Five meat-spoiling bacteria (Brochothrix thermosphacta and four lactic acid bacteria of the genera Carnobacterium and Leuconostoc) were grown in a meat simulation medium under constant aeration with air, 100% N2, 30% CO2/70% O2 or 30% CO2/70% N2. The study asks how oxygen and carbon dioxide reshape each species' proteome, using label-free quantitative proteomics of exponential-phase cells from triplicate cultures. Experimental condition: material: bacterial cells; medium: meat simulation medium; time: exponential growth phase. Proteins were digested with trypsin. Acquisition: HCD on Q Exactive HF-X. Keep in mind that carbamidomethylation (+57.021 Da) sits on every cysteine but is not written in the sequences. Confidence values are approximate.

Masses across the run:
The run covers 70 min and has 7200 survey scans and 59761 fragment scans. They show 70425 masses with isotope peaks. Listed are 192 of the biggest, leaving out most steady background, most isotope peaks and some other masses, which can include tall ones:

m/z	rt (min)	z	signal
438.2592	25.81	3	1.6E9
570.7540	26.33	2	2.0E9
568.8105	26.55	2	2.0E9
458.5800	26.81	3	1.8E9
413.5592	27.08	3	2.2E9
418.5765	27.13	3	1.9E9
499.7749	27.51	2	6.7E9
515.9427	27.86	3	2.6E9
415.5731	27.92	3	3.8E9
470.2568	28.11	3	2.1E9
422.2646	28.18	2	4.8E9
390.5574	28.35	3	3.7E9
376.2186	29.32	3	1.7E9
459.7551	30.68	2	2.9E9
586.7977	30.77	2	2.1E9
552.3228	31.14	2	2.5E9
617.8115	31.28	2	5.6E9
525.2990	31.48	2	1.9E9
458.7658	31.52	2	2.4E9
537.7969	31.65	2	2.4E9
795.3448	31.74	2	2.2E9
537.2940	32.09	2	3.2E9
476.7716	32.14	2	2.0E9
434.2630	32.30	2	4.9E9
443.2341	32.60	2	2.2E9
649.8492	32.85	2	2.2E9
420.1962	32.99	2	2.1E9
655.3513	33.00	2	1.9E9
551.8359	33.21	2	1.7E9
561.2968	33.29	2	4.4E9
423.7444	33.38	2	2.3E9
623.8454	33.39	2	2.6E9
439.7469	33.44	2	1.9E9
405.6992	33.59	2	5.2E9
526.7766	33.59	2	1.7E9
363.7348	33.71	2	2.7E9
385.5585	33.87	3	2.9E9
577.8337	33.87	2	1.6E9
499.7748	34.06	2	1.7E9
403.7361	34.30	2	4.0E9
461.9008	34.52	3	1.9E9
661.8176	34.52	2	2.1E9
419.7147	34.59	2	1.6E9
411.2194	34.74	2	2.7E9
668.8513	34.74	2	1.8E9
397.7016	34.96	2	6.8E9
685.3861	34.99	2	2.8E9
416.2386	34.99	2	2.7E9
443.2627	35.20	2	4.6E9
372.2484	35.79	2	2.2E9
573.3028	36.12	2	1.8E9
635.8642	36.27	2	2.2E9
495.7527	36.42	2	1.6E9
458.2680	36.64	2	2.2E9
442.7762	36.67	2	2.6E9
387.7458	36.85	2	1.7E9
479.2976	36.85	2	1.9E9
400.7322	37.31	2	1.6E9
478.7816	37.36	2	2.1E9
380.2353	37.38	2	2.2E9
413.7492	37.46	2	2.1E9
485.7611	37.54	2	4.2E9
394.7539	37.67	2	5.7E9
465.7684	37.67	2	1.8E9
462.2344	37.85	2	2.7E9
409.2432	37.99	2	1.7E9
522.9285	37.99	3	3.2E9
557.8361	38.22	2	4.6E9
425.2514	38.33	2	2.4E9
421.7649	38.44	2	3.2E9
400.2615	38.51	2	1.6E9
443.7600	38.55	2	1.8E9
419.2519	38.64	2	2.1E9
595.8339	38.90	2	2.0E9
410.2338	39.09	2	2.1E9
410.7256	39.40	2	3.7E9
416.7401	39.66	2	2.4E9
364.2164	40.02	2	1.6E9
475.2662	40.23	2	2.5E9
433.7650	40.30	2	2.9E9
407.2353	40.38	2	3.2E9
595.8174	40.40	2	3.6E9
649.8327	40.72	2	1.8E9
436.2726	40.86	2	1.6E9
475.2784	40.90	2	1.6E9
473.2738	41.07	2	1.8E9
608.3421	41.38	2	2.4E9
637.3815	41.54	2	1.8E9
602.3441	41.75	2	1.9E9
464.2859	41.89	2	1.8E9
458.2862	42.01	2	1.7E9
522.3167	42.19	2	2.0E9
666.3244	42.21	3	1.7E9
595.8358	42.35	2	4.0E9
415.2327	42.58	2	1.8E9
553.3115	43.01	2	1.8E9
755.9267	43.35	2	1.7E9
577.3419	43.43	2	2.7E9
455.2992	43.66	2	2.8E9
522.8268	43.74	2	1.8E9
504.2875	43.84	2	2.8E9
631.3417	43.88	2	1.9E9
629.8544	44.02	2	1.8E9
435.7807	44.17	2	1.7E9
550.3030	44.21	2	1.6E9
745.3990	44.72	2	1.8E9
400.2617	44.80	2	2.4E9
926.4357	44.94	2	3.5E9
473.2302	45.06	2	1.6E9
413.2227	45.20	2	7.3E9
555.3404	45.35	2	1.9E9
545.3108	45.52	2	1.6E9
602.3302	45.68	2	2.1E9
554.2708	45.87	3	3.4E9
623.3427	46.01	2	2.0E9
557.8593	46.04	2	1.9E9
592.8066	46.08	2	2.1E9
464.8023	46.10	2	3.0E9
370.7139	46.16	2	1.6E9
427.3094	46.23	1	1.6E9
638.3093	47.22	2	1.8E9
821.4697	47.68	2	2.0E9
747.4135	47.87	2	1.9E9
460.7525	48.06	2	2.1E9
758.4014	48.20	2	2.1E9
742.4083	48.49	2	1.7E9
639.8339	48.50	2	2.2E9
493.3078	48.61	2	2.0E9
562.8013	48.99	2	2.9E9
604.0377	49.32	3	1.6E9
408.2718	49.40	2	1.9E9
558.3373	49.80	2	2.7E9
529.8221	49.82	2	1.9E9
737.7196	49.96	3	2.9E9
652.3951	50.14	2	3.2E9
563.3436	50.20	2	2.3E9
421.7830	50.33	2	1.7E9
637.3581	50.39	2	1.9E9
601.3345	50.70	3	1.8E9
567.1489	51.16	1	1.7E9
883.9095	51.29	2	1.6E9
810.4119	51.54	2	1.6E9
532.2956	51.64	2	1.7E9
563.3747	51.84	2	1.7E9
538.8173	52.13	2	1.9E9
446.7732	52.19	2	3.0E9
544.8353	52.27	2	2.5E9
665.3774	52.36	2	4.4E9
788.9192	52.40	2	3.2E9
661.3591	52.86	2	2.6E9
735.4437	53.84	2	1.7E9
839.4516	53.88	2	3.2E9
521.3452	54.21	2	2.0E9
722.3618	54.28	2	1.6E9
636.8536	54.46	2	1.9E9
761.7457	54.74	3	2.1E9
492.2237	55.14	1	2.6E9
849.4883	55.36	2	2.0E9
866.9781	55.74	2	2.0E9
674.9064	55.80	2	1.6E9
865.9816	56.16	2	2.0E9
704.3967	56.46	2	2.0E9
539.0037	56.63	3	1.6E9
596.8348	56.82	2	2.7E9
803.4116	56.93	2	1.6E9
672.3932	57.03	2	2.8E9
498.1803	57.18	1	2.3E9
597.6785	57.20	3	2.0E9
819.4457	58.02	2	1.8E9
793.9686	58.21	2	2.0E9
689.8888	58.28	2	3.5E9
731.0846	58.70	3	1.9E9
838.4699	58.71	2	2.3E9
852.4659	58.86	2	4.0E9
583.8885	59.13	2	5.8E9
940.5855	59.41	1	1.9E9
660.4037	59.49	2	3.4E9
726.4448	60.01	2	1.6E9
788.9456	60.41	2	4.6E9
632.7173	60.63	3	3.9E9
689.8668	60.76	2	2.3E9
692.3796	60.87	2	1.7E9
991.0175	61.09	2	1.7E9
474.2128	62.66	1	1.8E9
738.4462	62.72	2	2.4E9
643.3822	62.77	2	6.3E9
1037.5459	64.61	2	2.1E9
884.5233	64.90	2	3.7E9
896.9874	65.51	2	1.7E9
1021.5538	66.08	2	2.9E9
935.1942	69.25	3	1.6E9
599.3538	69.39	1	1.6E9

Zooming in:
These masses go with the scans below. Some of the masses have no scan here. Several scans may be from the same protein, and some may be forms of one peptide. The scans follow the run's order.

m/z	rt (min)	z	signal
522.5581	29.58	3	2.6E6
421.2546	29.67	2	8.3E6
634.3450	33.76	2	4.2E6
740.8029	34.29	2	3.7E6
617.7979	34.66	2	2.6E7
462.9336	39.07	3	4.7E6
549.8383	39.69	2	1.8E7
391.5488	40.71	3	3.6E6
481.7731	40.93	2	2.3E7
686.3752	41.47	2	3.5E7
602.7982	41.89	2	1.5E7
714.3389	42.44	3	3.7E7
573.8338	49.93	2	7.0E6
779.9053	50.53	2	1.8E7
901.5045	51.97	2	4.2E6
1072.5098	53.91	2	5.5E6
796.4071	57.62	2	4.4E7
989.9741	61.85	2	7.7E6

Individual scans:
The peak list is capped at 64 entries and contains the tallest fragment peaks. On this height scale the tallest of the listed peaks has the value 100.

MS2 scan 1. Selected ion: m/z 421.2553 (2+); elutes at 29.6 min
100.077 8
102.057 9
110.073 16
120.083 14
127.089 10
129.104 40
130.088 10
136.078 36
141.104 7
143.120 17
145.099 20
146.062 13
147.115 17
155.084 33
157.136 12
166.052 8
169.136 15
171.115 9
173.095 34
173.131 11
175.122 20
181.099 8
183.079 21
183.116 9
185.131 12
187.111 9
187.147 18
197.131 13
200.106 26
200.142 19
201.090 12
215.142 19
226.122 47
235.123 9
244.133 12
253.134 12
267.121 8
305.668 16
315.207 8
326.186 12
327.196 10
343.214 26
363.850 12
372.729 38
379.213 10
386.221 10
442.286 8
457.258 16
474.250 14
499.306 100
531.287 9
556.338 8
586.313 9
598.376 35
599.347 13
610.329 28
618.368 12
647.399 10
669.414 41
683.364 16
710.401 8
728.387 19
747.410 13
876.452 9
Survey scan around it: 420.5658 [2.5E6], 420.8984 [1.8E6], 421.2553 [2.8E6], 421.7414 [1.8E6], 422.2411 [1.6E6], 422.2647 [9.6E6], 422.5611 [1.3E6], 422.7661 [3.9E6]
Plausible peptides:
  ATAVGVPAR (confident)
Source protein: Serine acetyltransferase (cysE, A0A1D2KCX0)
Peak labels: 175.122: y1+; 343.214: y3+; 442.286: y4+; 499.306: y5+; 598.376: y6+; 669.414: y7+; 173.095: b2+; 244.133: b3+; 326.186: y3-NH3+; 155.084: b2-H2O+; 226.122: b3-H2O+; 145.099: a2+

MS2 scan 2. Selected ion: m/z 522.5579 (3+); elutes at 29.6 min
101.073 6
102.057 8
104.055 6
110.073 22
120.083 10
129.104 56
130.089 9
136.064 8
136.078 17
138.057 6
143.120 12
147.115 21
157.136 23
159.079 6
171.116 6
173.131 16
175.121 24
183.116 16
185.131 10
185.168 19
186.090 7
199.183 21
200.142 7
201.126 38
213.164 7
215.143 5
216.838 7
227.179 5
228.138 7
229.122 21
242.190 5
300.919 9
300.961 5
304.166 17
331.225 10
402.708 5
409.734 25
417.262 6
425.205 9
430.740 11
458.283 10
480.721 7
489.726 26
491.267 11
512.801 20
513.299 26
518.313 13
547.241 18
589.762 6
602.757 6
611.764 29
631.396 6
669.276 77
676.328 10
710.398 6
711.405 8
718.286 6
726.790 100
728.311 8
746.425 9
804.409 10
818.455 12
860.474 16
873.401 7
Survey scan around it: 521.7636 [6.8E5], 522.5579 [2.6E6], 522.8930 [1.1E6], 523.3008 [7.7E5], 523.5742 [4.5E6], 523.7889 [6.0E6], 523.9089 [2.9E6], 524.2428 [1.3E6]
Plausible peptides:
  LDDEDEMEEERR (confident)
Source protein: ATP-dependent DNA helicase (pcrA, A0A2X0S2N2)
Peak labels: 175.121: y1+; 331.225: y2+; 425.205: y6++; 489.726: y7++; 547.241: y8++; 611.764: y9++; 669.276: y10++; 726.790: y11++; 229.122: b2+; 480.721: y7-H2O++; 602.757: y9-H2O++; 201.126: a2+; 102.057: immonium E; 104.055: immonium M

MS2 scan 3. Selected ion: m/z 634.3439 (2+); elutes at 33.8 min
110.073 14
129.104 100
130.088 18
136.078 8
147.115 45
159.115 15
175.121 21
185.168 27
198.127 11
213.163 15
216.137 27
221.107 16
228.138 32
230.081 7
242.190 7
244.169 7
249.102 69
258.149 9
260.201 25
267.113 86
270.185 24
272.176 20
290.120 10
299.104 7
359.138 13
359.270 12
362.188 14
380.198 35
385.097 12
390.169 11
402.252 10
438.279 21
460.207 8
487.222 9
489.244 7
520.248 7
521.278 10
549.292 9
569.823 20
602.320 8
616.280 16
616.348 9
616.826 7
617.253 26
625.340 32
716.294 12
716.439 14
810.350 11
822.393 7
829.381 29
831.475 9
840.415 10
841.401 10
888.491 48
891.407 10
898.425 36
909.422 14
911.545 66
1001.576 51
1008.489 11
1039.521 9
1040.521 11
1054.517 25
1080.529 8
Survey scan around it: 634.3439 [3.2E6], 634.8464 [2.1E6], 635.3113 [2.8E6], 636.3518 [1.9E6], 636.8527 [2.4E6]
Plausible peptides:
  EHLGDGSNVVIK (confident)
Source protein: Heme response regulator HssR (CNY62_08885, A0A1D2K8M2)
Peak labels: 147.115: y1+; 260.201: y2+; 359.270: y3+; 716.439: y7+; 831.475: y8+; 888.491: y9+; 1001.576: y10+; 569.823: y11++; 267.113: b2+; 380.198: b3+; 810.350: b8+; 909.422: b9+; 1008.489: b10+; 129.104: y1-H2O+; 130.088: y1-NH3+; 242.190: y2-H2O+; 249.102: b2-H2O+; 362.188: b3-H2O+; 891.407: b9-H2O+; 625.340: parent-H2O++; 185.168: int(VI-CO); 213.163: int(VI); 230.081: int(GDG); 110.073: immonium H

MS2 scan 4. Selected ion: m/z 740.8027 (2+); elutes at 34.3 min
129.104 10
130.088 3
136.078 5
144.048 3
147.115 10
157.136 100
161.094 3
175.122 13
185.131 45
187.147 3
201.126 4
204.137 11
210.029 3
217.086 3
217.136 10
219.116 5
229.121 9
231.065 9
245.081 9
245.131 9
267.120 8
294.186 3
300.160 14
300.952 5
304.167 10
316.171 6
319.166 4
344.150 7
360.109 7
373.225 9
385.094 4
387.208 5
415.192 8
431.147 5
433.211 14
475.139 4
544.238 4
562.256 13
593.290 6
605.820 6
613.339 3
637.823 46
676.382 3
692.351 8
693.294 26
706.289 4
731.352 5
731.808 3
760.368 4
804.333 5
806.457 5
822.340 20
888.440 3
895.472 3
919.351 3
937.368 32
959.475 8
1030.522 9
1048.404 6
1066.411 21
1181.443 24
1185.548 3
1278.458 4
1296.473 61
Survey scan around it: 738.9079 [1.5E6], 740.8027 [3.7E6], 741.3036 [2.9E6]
Plausible peptides:
  ALDDEDEMEEER (confident)
Source protein: ATP-dependent DNA helicase (pcrA, A0A2X0S2N2)
Peak labels: 175.122: y1+; 304.167: y2+; 433.211: y3+; 562.256: y4+; 693.294: y5+; 822.340: y6+; 937.368: y7+; 1066.411: y8+; 1181.443: y9+; 1296.473: y10+; 185.131: b2+; 300.160: b3+; 415.192: b4+; 544.238: b5+; 919.351: b8+; 804.333: y6-H2O+; 1048.404: y8-H2O+; 1278.458: y10-H2O+; 157.136: a2+; 201.126: int(LD-CO); 217.086: int(DE-CO); 229.121: int(LD); 231.065: int(DD); 245.081: int(DE); 344.150: int(LDD); 360.109: int(DDE); 475.139: int(DDED)

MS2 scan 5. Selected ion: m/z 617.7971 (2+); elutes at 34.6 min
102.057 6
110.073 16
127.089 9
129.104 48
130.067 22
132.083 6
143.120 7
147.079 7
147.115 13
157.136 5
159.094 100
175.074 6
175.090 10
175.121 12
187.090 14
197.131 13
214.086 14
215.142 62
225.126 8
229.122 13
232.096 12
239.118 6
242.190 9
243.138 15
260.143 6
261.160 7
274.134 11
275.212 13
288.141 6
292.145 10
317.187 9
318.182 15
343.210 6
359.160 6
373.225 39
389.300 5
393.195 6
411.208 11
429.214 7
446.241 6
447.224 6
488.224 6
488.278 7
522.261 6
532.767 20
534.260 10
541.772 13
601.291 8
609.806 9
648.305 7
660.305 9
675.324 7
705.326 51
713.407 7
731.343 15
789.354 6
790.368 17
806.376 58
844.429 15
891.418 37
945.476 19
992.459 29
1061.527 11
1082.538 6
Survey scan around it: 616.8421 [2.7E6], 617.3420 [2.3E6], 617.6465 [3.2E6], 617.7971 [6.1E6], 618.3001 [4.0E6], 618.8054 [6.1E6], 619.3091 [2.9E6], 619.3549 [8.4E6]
Plausible peptides:
  ELWTGNSEGNK (confident)
Source protein: ATP-dependent DNA helicase (pcrA, A0A2X0S2N2)
Peak labels: 147.115: y1+; 261.160: y2+; 318.182: y3+; 447.224: y4+; 534.260: y5+; 648.305: y6+; 705.326: y7+; 806.376: y8+; 992.459: y9+; 243.138: b2+; 129.104: y1-H2O+; 429.214: y4-H2O+; 789.354: y8-NH3+; 488.224: y9-NH3++; 225.126: b2-H2O+; 411.208: b3-H2O+; 102.057: a1+; 215.142: a2+; 260.143: int(WT-CO); 288.141: int(WT); 159.094: immonium W

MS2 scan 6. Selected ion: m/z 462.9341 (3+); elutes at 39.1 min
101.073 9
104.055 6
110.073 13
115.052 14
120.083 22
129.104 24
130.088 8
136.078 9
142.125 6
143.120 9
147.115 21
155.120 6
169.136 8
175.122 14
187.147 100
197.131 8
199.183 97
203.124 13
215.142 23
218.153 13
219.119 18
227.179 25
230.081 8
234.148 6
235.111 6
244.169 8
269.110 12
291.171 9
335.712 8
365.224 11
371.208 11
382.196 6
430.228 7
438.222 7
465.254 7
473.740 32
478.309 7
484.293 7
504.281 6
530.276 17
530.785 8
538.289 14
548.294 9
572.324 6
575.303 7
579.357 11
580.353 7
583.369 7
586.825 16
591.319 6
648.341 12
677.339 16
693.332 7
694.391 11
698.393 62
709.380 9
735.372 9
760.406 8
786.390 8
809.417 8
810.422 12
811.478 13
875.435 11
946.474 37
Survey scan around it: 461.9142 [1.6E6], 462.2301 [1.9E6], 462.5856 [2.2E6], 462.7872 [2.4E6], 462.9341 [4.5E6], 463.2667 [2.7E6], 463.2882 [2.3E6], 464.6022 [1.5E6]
Plausible peptides:
  TILIADDDKNIR (probable)
Source protein: Heme response regulator HssR (CNY62_08885, A0A1D2K8M2)
Peak labels: 175.122: y1+; 760.406: y6+; 875.435: y7+; 438.222: y7++; 946.474: y8+; 473.740: y8++; 586.825: y10++; 215.142: b2+; 197.131: b2-H2O+; 187.147: a2+

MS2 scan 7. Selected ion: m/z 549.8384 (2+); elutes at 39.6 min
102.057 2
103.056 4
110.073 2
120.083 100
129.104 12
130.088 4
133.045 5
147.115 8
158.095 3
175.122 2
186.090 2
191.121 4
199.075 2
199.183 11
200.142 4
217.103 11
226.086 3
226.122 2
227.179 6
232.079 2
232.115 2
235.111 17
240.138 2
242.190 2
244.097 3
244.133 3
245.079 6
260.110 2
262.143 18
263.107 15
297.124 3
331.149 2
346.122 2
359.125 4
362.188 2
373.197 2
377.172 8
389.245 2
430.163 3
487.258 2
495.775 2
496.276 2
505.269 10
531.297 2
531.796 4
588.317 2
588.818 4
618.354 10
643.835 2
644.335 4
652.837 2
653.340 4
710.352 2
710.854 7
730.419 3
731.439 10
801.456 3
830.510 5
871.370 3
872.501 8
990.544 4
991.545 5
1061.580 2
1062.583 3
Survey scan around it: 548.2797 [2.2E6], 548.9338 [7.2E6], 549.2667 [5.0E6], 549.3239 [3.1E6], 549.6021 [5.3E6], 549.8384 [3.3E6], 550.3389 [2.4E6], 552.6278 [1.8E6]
Plausible peptides:
  ILAAANGVIEK (probable)
Source protein: ATP-dependent DNA helicase (pcrA, A0A2X0S2N2)
Peak labels: 147.115: y1+; 389.245: y3+; 730.419: y7+; 801.456: y8+; 872.501: y9+; 227.179: b2+; 129.104: y1-H2O+; 130.088: y1-NH3+; 199.183: a2+; 102.057: immonium E

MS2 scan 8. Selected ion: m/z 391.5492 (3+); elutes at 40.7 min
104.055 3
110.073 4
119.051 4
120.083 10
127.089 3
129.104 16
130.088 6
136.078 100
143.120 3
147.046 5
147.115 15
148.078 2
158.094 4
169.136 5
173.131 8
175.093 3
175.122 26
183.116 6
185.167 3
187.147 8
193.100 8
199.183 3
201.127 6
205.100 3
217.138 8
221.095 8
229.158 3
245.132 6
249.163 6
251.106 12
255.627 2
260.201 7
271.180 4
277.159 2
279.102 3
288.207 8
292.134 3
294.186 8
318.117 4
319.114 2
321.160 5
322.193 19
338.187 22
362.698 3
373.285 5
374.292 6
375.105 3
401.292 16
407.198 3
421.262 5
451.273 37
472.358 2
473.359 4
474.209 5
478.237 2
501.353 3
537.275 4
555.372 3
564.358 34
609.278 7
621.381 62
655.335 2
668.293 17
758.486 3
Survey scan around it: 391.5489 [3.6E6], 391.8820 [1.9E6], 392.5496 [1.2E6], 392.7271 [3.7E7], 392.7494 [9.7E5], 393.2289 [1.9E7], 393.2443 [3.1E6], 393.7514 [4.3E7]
Plausible peptides:
  YKDMAILYR (confident)
Source protein: ATP-dependent DNA helicase (pcrA, A0A2X0S2N2)
Peak labels: 175.122: y1+; 338.187: y2+; 451.273: y3+; 564.358: y4+; 407.198: b3+; 609.278: b5+; 158.094: y1-NH3+; 321.160: y2-NH3+; 318.117: int(DMA); 104.055: immonium M; 136.078: immonium Y

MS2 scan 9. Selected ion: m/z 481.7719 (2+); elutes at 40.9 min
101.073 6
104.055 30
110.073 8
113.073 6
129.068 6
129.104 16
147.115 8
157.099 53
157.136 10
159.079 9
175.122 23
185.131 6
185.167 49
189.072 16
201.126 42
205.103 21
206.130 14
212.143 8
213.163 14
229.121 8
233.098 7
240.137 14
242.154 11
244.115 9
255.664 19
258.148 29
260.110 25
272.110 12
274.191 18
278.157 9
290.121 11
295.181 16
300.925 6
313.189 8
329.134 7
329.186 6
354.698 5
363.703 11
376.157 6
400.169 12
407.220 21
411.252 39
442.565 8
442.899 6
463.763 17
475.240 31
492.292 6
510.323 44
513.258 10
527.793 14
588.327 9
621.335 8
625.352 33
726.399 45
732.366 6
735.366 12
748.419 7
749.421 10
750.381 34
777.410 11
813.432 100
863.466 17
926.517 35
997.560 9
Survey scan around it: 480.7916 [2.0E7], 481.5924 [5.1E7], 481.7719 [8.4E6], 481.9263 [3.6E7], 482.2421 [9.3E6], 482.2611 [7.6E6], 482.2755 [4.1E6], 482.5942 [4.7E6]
Plausible peptides:
  VLEETLMK (confident)
Source protein: ATP-dependent DNA helicase (pcrA, A0A2X0S2N2)
Peak labels: 147.115: y1+; 278.157: y2+; 492.292: y4+; 621.335: y5+; 750.381: y6+; 863.466: y7+; 213.163: b2+; 129.104: y1-H2O+; 732.366: y6-H2O+; 185.167: a2+; 104.055: immonium M
Probable co-eluting peptide: VGTMGALSTDVHVR/3 at m/z 481.59, with 157.099: b2+; 175.122: y1+; 258.148: b3+; 274.191: y2+; 411.252: y3+; 510.323: y4+; 625.352: y5+; 726.399: y6+; 813.432: y7+; 926.517: y8+; 997.560: y9+

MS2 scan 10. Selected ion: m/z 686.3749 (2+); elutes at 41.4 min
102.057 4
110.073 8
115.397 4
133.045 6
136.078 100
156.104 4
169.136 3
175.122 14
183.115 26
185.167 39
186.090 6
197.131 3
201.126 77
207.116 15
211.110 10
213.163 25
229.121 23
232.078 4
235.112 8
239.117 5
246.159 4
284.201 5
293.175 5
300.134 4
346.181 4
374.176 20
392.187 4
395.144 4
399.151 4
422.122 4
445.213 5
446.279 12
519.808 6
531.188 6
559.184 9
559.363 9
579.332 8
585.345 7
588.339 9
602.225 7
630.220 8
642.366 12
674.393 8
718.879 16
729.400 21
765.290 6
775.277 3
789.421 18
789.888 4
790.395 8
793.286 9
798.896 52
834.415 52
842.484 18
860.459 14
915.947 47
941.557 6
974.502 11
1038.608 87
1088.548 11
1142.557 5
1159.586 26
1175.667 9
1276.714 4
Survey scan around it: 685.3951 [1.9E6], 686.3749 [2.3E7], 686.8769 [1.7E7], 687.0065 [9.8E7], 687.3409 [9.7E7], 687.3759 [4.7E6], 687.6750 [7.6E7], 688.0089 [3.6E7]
Plausible peptides:
  LVANNADDISLAR (confident)
Source protein: ATP-dependent DNA helicase (pcrA, A0A2X0S2N2)
Peak labels: 175.122: y1+; 246.159: y2+; 446.279: y4+; 559.363: y5+; 674.393: y6+; 789.421: y7+; 860.459: y8+; 974.502: y9+; 1088.548: y10+; 1159.586: y11+; 213.163: b2+; 284.201: b3+; 1142.557: y11-NH3+; 185.167: a2+; 300.134: int(ANN)
Probable co-eluting peptide: EVYACCTHPVLSGPAIER/3 at m/z 687.01, with 229.121: b2+; 392.187: b3+; 585.345: y5+; 642.366: y6+; 729.400: y7+; 842.484: y8+; 941.557: y9+; 1038.608: y10+; 1175.667: y11+; 1276.714: y12+

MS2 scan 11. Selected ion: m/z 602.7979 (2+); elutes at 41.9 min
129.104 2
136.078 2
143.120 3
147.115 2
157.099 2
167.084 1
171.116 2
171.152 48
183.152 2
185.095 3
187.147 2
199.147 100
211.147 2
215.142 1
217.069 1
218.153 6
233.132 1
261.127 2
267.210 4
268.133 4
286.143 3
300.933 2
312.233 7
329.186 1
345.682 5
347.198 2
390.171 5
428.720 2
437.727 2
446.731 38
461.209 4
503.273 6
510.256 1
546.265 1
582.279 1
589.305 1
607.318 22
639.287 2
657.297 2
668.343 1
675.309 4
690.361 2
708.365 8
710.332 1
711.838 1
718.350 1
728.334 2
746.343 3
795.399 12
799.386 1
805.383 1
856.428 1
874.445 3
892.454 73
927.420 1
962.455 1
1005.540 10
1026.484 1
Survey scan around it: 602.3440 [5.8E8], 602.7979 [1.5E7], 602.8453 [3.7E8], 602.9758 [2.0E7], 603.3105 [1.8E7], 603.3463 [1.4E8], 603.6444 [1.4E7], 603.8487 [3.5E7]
Plausible peptides:
  ELYMTAAYSR (probable)
Source protein: ATP-dependent DNA helicase (pcrA, A0A2X0S2N2)
Peak labels: 668.343: y6+; 799.386: y7+; 962.455: y8+; 215.142: a2+; 136.078: immonium Y

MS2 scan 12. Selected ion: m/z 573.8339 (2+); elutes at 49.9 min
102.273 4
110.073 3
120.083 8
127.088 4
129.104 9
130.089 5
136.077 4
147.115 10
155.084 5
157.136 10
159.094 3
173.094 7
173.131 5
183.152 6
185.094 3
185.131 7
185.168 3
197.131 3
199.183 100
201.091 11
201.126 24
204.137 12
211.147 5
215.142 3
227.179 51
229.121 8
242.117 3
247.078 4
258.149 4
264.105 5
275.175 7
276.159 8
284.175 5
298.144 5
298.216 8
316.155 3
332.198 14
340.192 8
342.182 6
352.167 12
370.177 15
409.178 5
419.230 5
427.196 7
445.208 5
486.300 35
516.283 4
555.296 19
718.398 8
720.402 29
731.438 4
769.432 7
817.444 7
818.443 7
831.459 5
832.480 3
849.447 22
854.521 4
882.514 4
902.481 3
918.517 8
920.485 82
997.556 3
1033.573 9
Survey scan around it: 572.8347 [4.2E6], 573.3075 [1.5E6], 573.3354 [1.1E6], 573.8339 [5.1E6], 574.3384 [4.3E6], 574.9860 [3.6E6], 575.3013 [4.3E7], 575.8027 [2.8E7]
Plausible peptides:
  LLAEFSPIEK (confident)
Source protein: ATP-dependent DNA helicase (pcrA, A0A2X0S2N2)
Peak labels: 147.115: y1+; 276.159: y2+; 486.300: y4+; 720.402: y6+; 849.447: y7+; 920.485: y8+; 1033.573: y9+; 227.179: b2+; 298.216: b3+; 129.104: y1-H2O+; 130.089: y1-NH3+; 258.149: y2-H2O+; 902.481: y8-H2O+; 199.183: a2+; 157.136: int(LA-CO); 173.094: int(AE-CO); 183.152: int(PI-CO); 185.094: int(SP); 185.131: int(LA); 201.091: int(AE); 211.147: int(PI); 340.192: int(PIE); 120.083: immonium F

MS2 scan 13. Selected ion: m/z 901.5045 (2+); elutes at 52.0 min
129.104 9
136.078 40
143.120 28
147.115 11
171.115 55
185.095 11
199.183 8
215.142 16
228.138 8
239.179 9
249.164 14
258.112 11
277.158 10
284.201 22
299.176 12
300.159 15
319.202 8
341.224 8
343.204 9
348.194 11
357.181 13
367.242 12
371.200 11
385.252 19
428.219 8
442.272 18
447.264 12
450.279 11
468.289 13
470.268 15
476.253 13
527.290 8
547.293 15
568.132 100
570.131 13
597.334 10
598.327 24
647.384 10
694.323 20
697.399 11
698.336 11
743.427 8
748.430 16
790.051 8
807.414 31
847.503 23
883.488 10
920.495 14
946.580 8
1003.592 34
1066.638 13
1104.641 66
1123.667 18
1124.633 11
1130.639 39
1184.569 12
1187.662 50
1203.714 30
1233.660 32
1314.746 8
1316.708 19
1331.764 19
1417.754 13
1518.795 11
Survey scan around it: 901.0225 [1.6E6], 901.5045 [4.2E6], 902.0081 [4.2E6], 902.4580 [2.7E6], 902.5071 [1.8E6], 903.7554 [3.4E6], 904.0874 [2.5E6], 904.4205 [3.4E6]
Plausible peptides:
  AVITTEGPLLIM[Oxidation]AGAGSGK (confident)
Source protein: ATP-dependent DNA helicase (pcrA, A0A2X0S2N2)
Peak labels: 147.115: y1+; 348.194: y4+; 476.253: y6+; 547.293: y7+; 694.323: y8+; 807.414: y9+; 920.495: y10+; 1130.639: y12+; 1187.662: y13+; 1316.708: y14+; 1417.754: y15+; 1518.795: y16+; 171.115: b2+; 284.201: b3+; 385.252: b4+; 129.104: y1-H2O+; 1066.638: y12-CH4SO+; 1123.667: y13-CH4SO+; 367.242: b4-H2O+; 468.289: b5-H2O+; 597.334: b6-H2O+; 143.120: a2+
Probable co-eluting peptide: VAEGLQVTGVVTSIQTAK/2 at m/z 901.01, with 300.159: b3+; 319.202: y3+; 357.181: b4+; 447.264: y4+; 470.268: b5+; 598.327: b6+; 647.384: y6+; 697.399: b7+; 748.430: y7+; 847.503: y8+; 1003.592: y10+; 1104.641: y11+; 1203.714: y12+; 1331.764: y13+

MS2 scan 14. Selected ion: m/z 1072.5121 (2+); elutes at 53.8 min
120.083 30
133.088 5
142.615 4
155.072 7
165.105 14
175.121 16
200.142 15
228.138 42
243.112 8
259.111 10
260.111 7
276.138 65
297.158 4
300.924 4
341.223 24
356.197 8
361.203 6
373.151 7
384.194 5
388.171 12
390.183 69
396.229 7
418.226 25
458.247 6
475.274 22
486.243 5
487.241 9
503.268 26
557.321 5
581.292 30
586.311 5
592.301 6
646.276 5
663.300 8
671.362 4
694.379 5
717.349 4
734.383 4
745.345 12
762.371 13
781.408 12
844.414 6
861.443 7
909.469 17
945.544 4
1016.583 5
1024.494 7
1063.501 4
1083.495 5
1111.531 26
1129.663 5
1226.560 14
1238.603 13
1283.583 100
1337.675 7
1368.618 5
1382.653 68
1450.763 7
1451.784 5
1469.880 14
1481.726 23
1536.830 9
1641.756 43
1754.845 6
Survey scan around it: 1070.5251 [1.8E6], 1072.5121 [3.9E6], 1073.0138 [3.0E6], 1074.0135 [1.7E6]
Plausible peptides:
  FQNICVVGDSDQSIYGWR (confident)
Source protein: ATP-dependent DNA helicase (pcrA, A0A2X0S2N2)
Peak labels: 175.121: y1+; 361.203: y2+; 418.226: y3+; 581.292: y4+; 694.379: y5+; 781.408: y6+; 909.469: y7+; 1024.494: y8+; 1111.531: y9+; 1226.560: y10+; 1283.583: y11+; 1382.653: y12+; 1481.726: y13+; 1641.756: y14+; 1754.845: y15+; 276.138: b2+; 390.183: b3+; 503.268: b4+; 663.300: b5+; 762.371: b6+; 861.443: b7+; 259.111: b2-NH3+; 486.243: b4-NH3+; 646.276: b5-NH3+; 745.345: b6-NH3+; 844.414: b7-NH3+; 475.274: a4+; 1063.501: parent-H2O++; 200.142: int(NI-CO); 228.138: int(NI); 243.112: int(QN); 260.111: int(CV); 356.197: int(QNI); 388.171: int(NIC); 487.241: int(NICV); 120.083: immonium F

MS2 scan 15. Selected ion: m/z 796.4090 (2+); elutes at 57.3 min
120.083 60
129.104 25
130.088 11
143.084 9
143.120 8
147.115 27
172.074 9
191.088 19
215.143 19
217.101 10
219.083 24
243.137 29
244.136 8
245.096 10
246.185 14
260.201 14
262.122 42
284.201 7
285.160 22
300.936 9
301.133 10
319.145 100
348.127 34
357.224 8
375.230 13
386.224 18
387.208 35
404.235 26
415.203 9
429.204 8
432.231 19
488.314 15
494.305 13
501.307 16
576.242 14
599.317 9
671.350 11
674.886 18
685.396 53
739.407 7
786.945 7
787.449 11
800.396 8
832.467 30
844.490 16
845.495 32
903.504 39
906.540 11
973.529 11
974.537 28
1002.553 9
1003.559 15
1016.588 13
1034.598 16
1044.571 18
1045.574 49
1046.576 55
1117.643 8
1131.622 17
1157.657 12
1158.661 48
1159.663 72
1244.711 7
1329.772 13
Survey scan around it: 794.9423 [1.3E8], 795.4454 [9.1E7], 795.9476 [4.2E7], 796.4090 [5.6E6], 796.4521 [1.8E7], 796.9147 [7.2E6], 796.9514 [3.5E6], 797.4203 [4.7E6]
Plausible peptides:
  SMELDIAFPSPTGVK (probable)
Source protein: ATP-dependent DNA helicase (pcrA, A0A2X0S2N2)
Peak labels: 147.115: y1+; 246.185: y2+; 501.307: y5+; 685.396: y7+; 832.467: y8+; 903.504: y9+; 1016.588: y10+; 1131.622: y11+; 1244.711: y12+; 219.083: b2+; 348.127: b3+; 576.242: b5+; 129.104: y1-H2O+; 130.088: y1-NH3+; 191.088: a2+; 120.083: immonium F

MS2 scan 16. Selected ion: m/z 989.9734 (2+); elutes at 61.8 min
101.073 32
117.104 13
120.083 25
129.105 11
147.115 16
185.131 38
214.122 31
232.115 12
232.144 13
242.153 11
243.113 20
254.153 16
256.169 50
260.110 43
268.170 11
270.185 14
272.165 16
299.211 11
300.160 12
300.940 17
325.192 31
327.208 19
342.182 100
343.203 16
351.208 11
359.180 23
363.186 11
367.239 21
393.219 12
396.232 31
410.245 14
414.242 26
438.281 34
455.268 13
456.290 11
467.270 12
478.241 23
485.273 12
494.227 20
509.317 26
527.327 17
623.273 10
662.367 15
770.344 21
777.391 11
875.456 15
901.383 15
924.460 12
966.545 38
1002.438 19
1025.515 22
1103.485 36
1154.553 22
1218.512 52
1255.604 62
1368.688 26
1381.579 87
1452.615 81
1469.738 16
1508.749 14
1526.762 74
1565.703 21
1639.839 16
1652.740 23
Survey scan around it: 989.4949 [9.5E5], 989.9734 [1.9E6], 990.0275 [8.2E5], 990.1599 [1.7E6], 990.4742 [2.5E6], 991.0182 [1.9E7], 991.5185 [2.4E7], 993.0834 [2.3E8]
Plausible peptides:
  LAAASLAYDTTMFEMMGR (confident)
Source protein: ATP-dependent DNA helicase (pcrA, A0A2X0S2N2)
Peak labels: 232.144: y2+; 363.186: y3+; 494.227: y4+; 623.273: y5+; 770.344: y6+; 901.383: y7+; 1002.438: y8+; 1103.485: y9+; 1218.512: y10+; 1381.579: y11+; 1452.615: y12+; 1565.703: y13+; 1652.740: y14+; 185.131: b2+; 256.169: b3+; 327.208: b4+; 414.242: b5+; 527.327: b6+; 396.232: b5-H2O+; 509.317: b6-H2O+; 299.211: a4+; 214.122: int(AAA); 254.153: int(ASL-H2O); 272.165: int(ASL); 343.203: int(AASL); 120.083: immonium F

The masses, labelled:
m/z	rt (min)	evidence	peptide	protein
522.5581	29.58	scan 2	LDDEDEMEEERR	pcrA
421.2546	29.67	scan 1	ATAVGVPAR	cysE
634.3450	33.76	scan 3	EHLGDGSNVVIK	Heme response regulator HssR (A0A1D2K8M2)
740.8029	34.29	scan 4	ALDDEDEMEEER	pcrA
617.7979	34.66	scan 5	ELWTGNSEGNK	pcrA
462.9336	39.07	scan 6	TILIADDDKNIR	Heme response regulator HssR (A0A1D2K8M2)
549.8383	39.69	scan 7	ILAAANGVIEK	pcrA
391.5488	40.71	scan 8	YKDMAILYR	pcrA
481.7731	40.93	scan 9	VLEETLMK	pcrA
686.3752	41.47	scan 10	LVANNADDISLAR	pcrA
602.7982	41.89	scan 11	ELYMTAAYSR	pcrA
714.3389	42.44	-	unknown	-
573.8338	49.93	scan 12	LLAEFSPIEK	pcrA
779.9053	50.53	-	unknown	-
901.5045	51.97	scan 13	AVITTEGPLLIM[Oxidation]AGAGSGK	pcrA
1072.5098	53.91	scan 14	FQNICVVGDSDQSIYGWR	pcrA
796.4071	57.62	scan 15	SMELDIAFPSPTGVK	pcrA
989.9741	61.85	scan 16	LAAASLAYDTTMFEMMGR	pcrA

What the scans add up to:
- Scans 2, 4, 5, 7, 8, 9, 10, 11, 12, 13, 14, 15 and 16: 13 peptides of ATP-dependent DNA helicase (pcrA, A0A2X0S2N2). These scans cover residues 19-37, 243-260, 292-302, 310-320, 349-357, 364-371, 399-411, 428-445, 588-600, 612-621, 710-724 and 726-735 of its 736 residues.
- Scans 3 and 6: 2 peptides of Heme response regulator HssR (CNY62_08885, A0A1D2K8M2). These scans cover residues 3-14 and 199-210 of its 223 residues.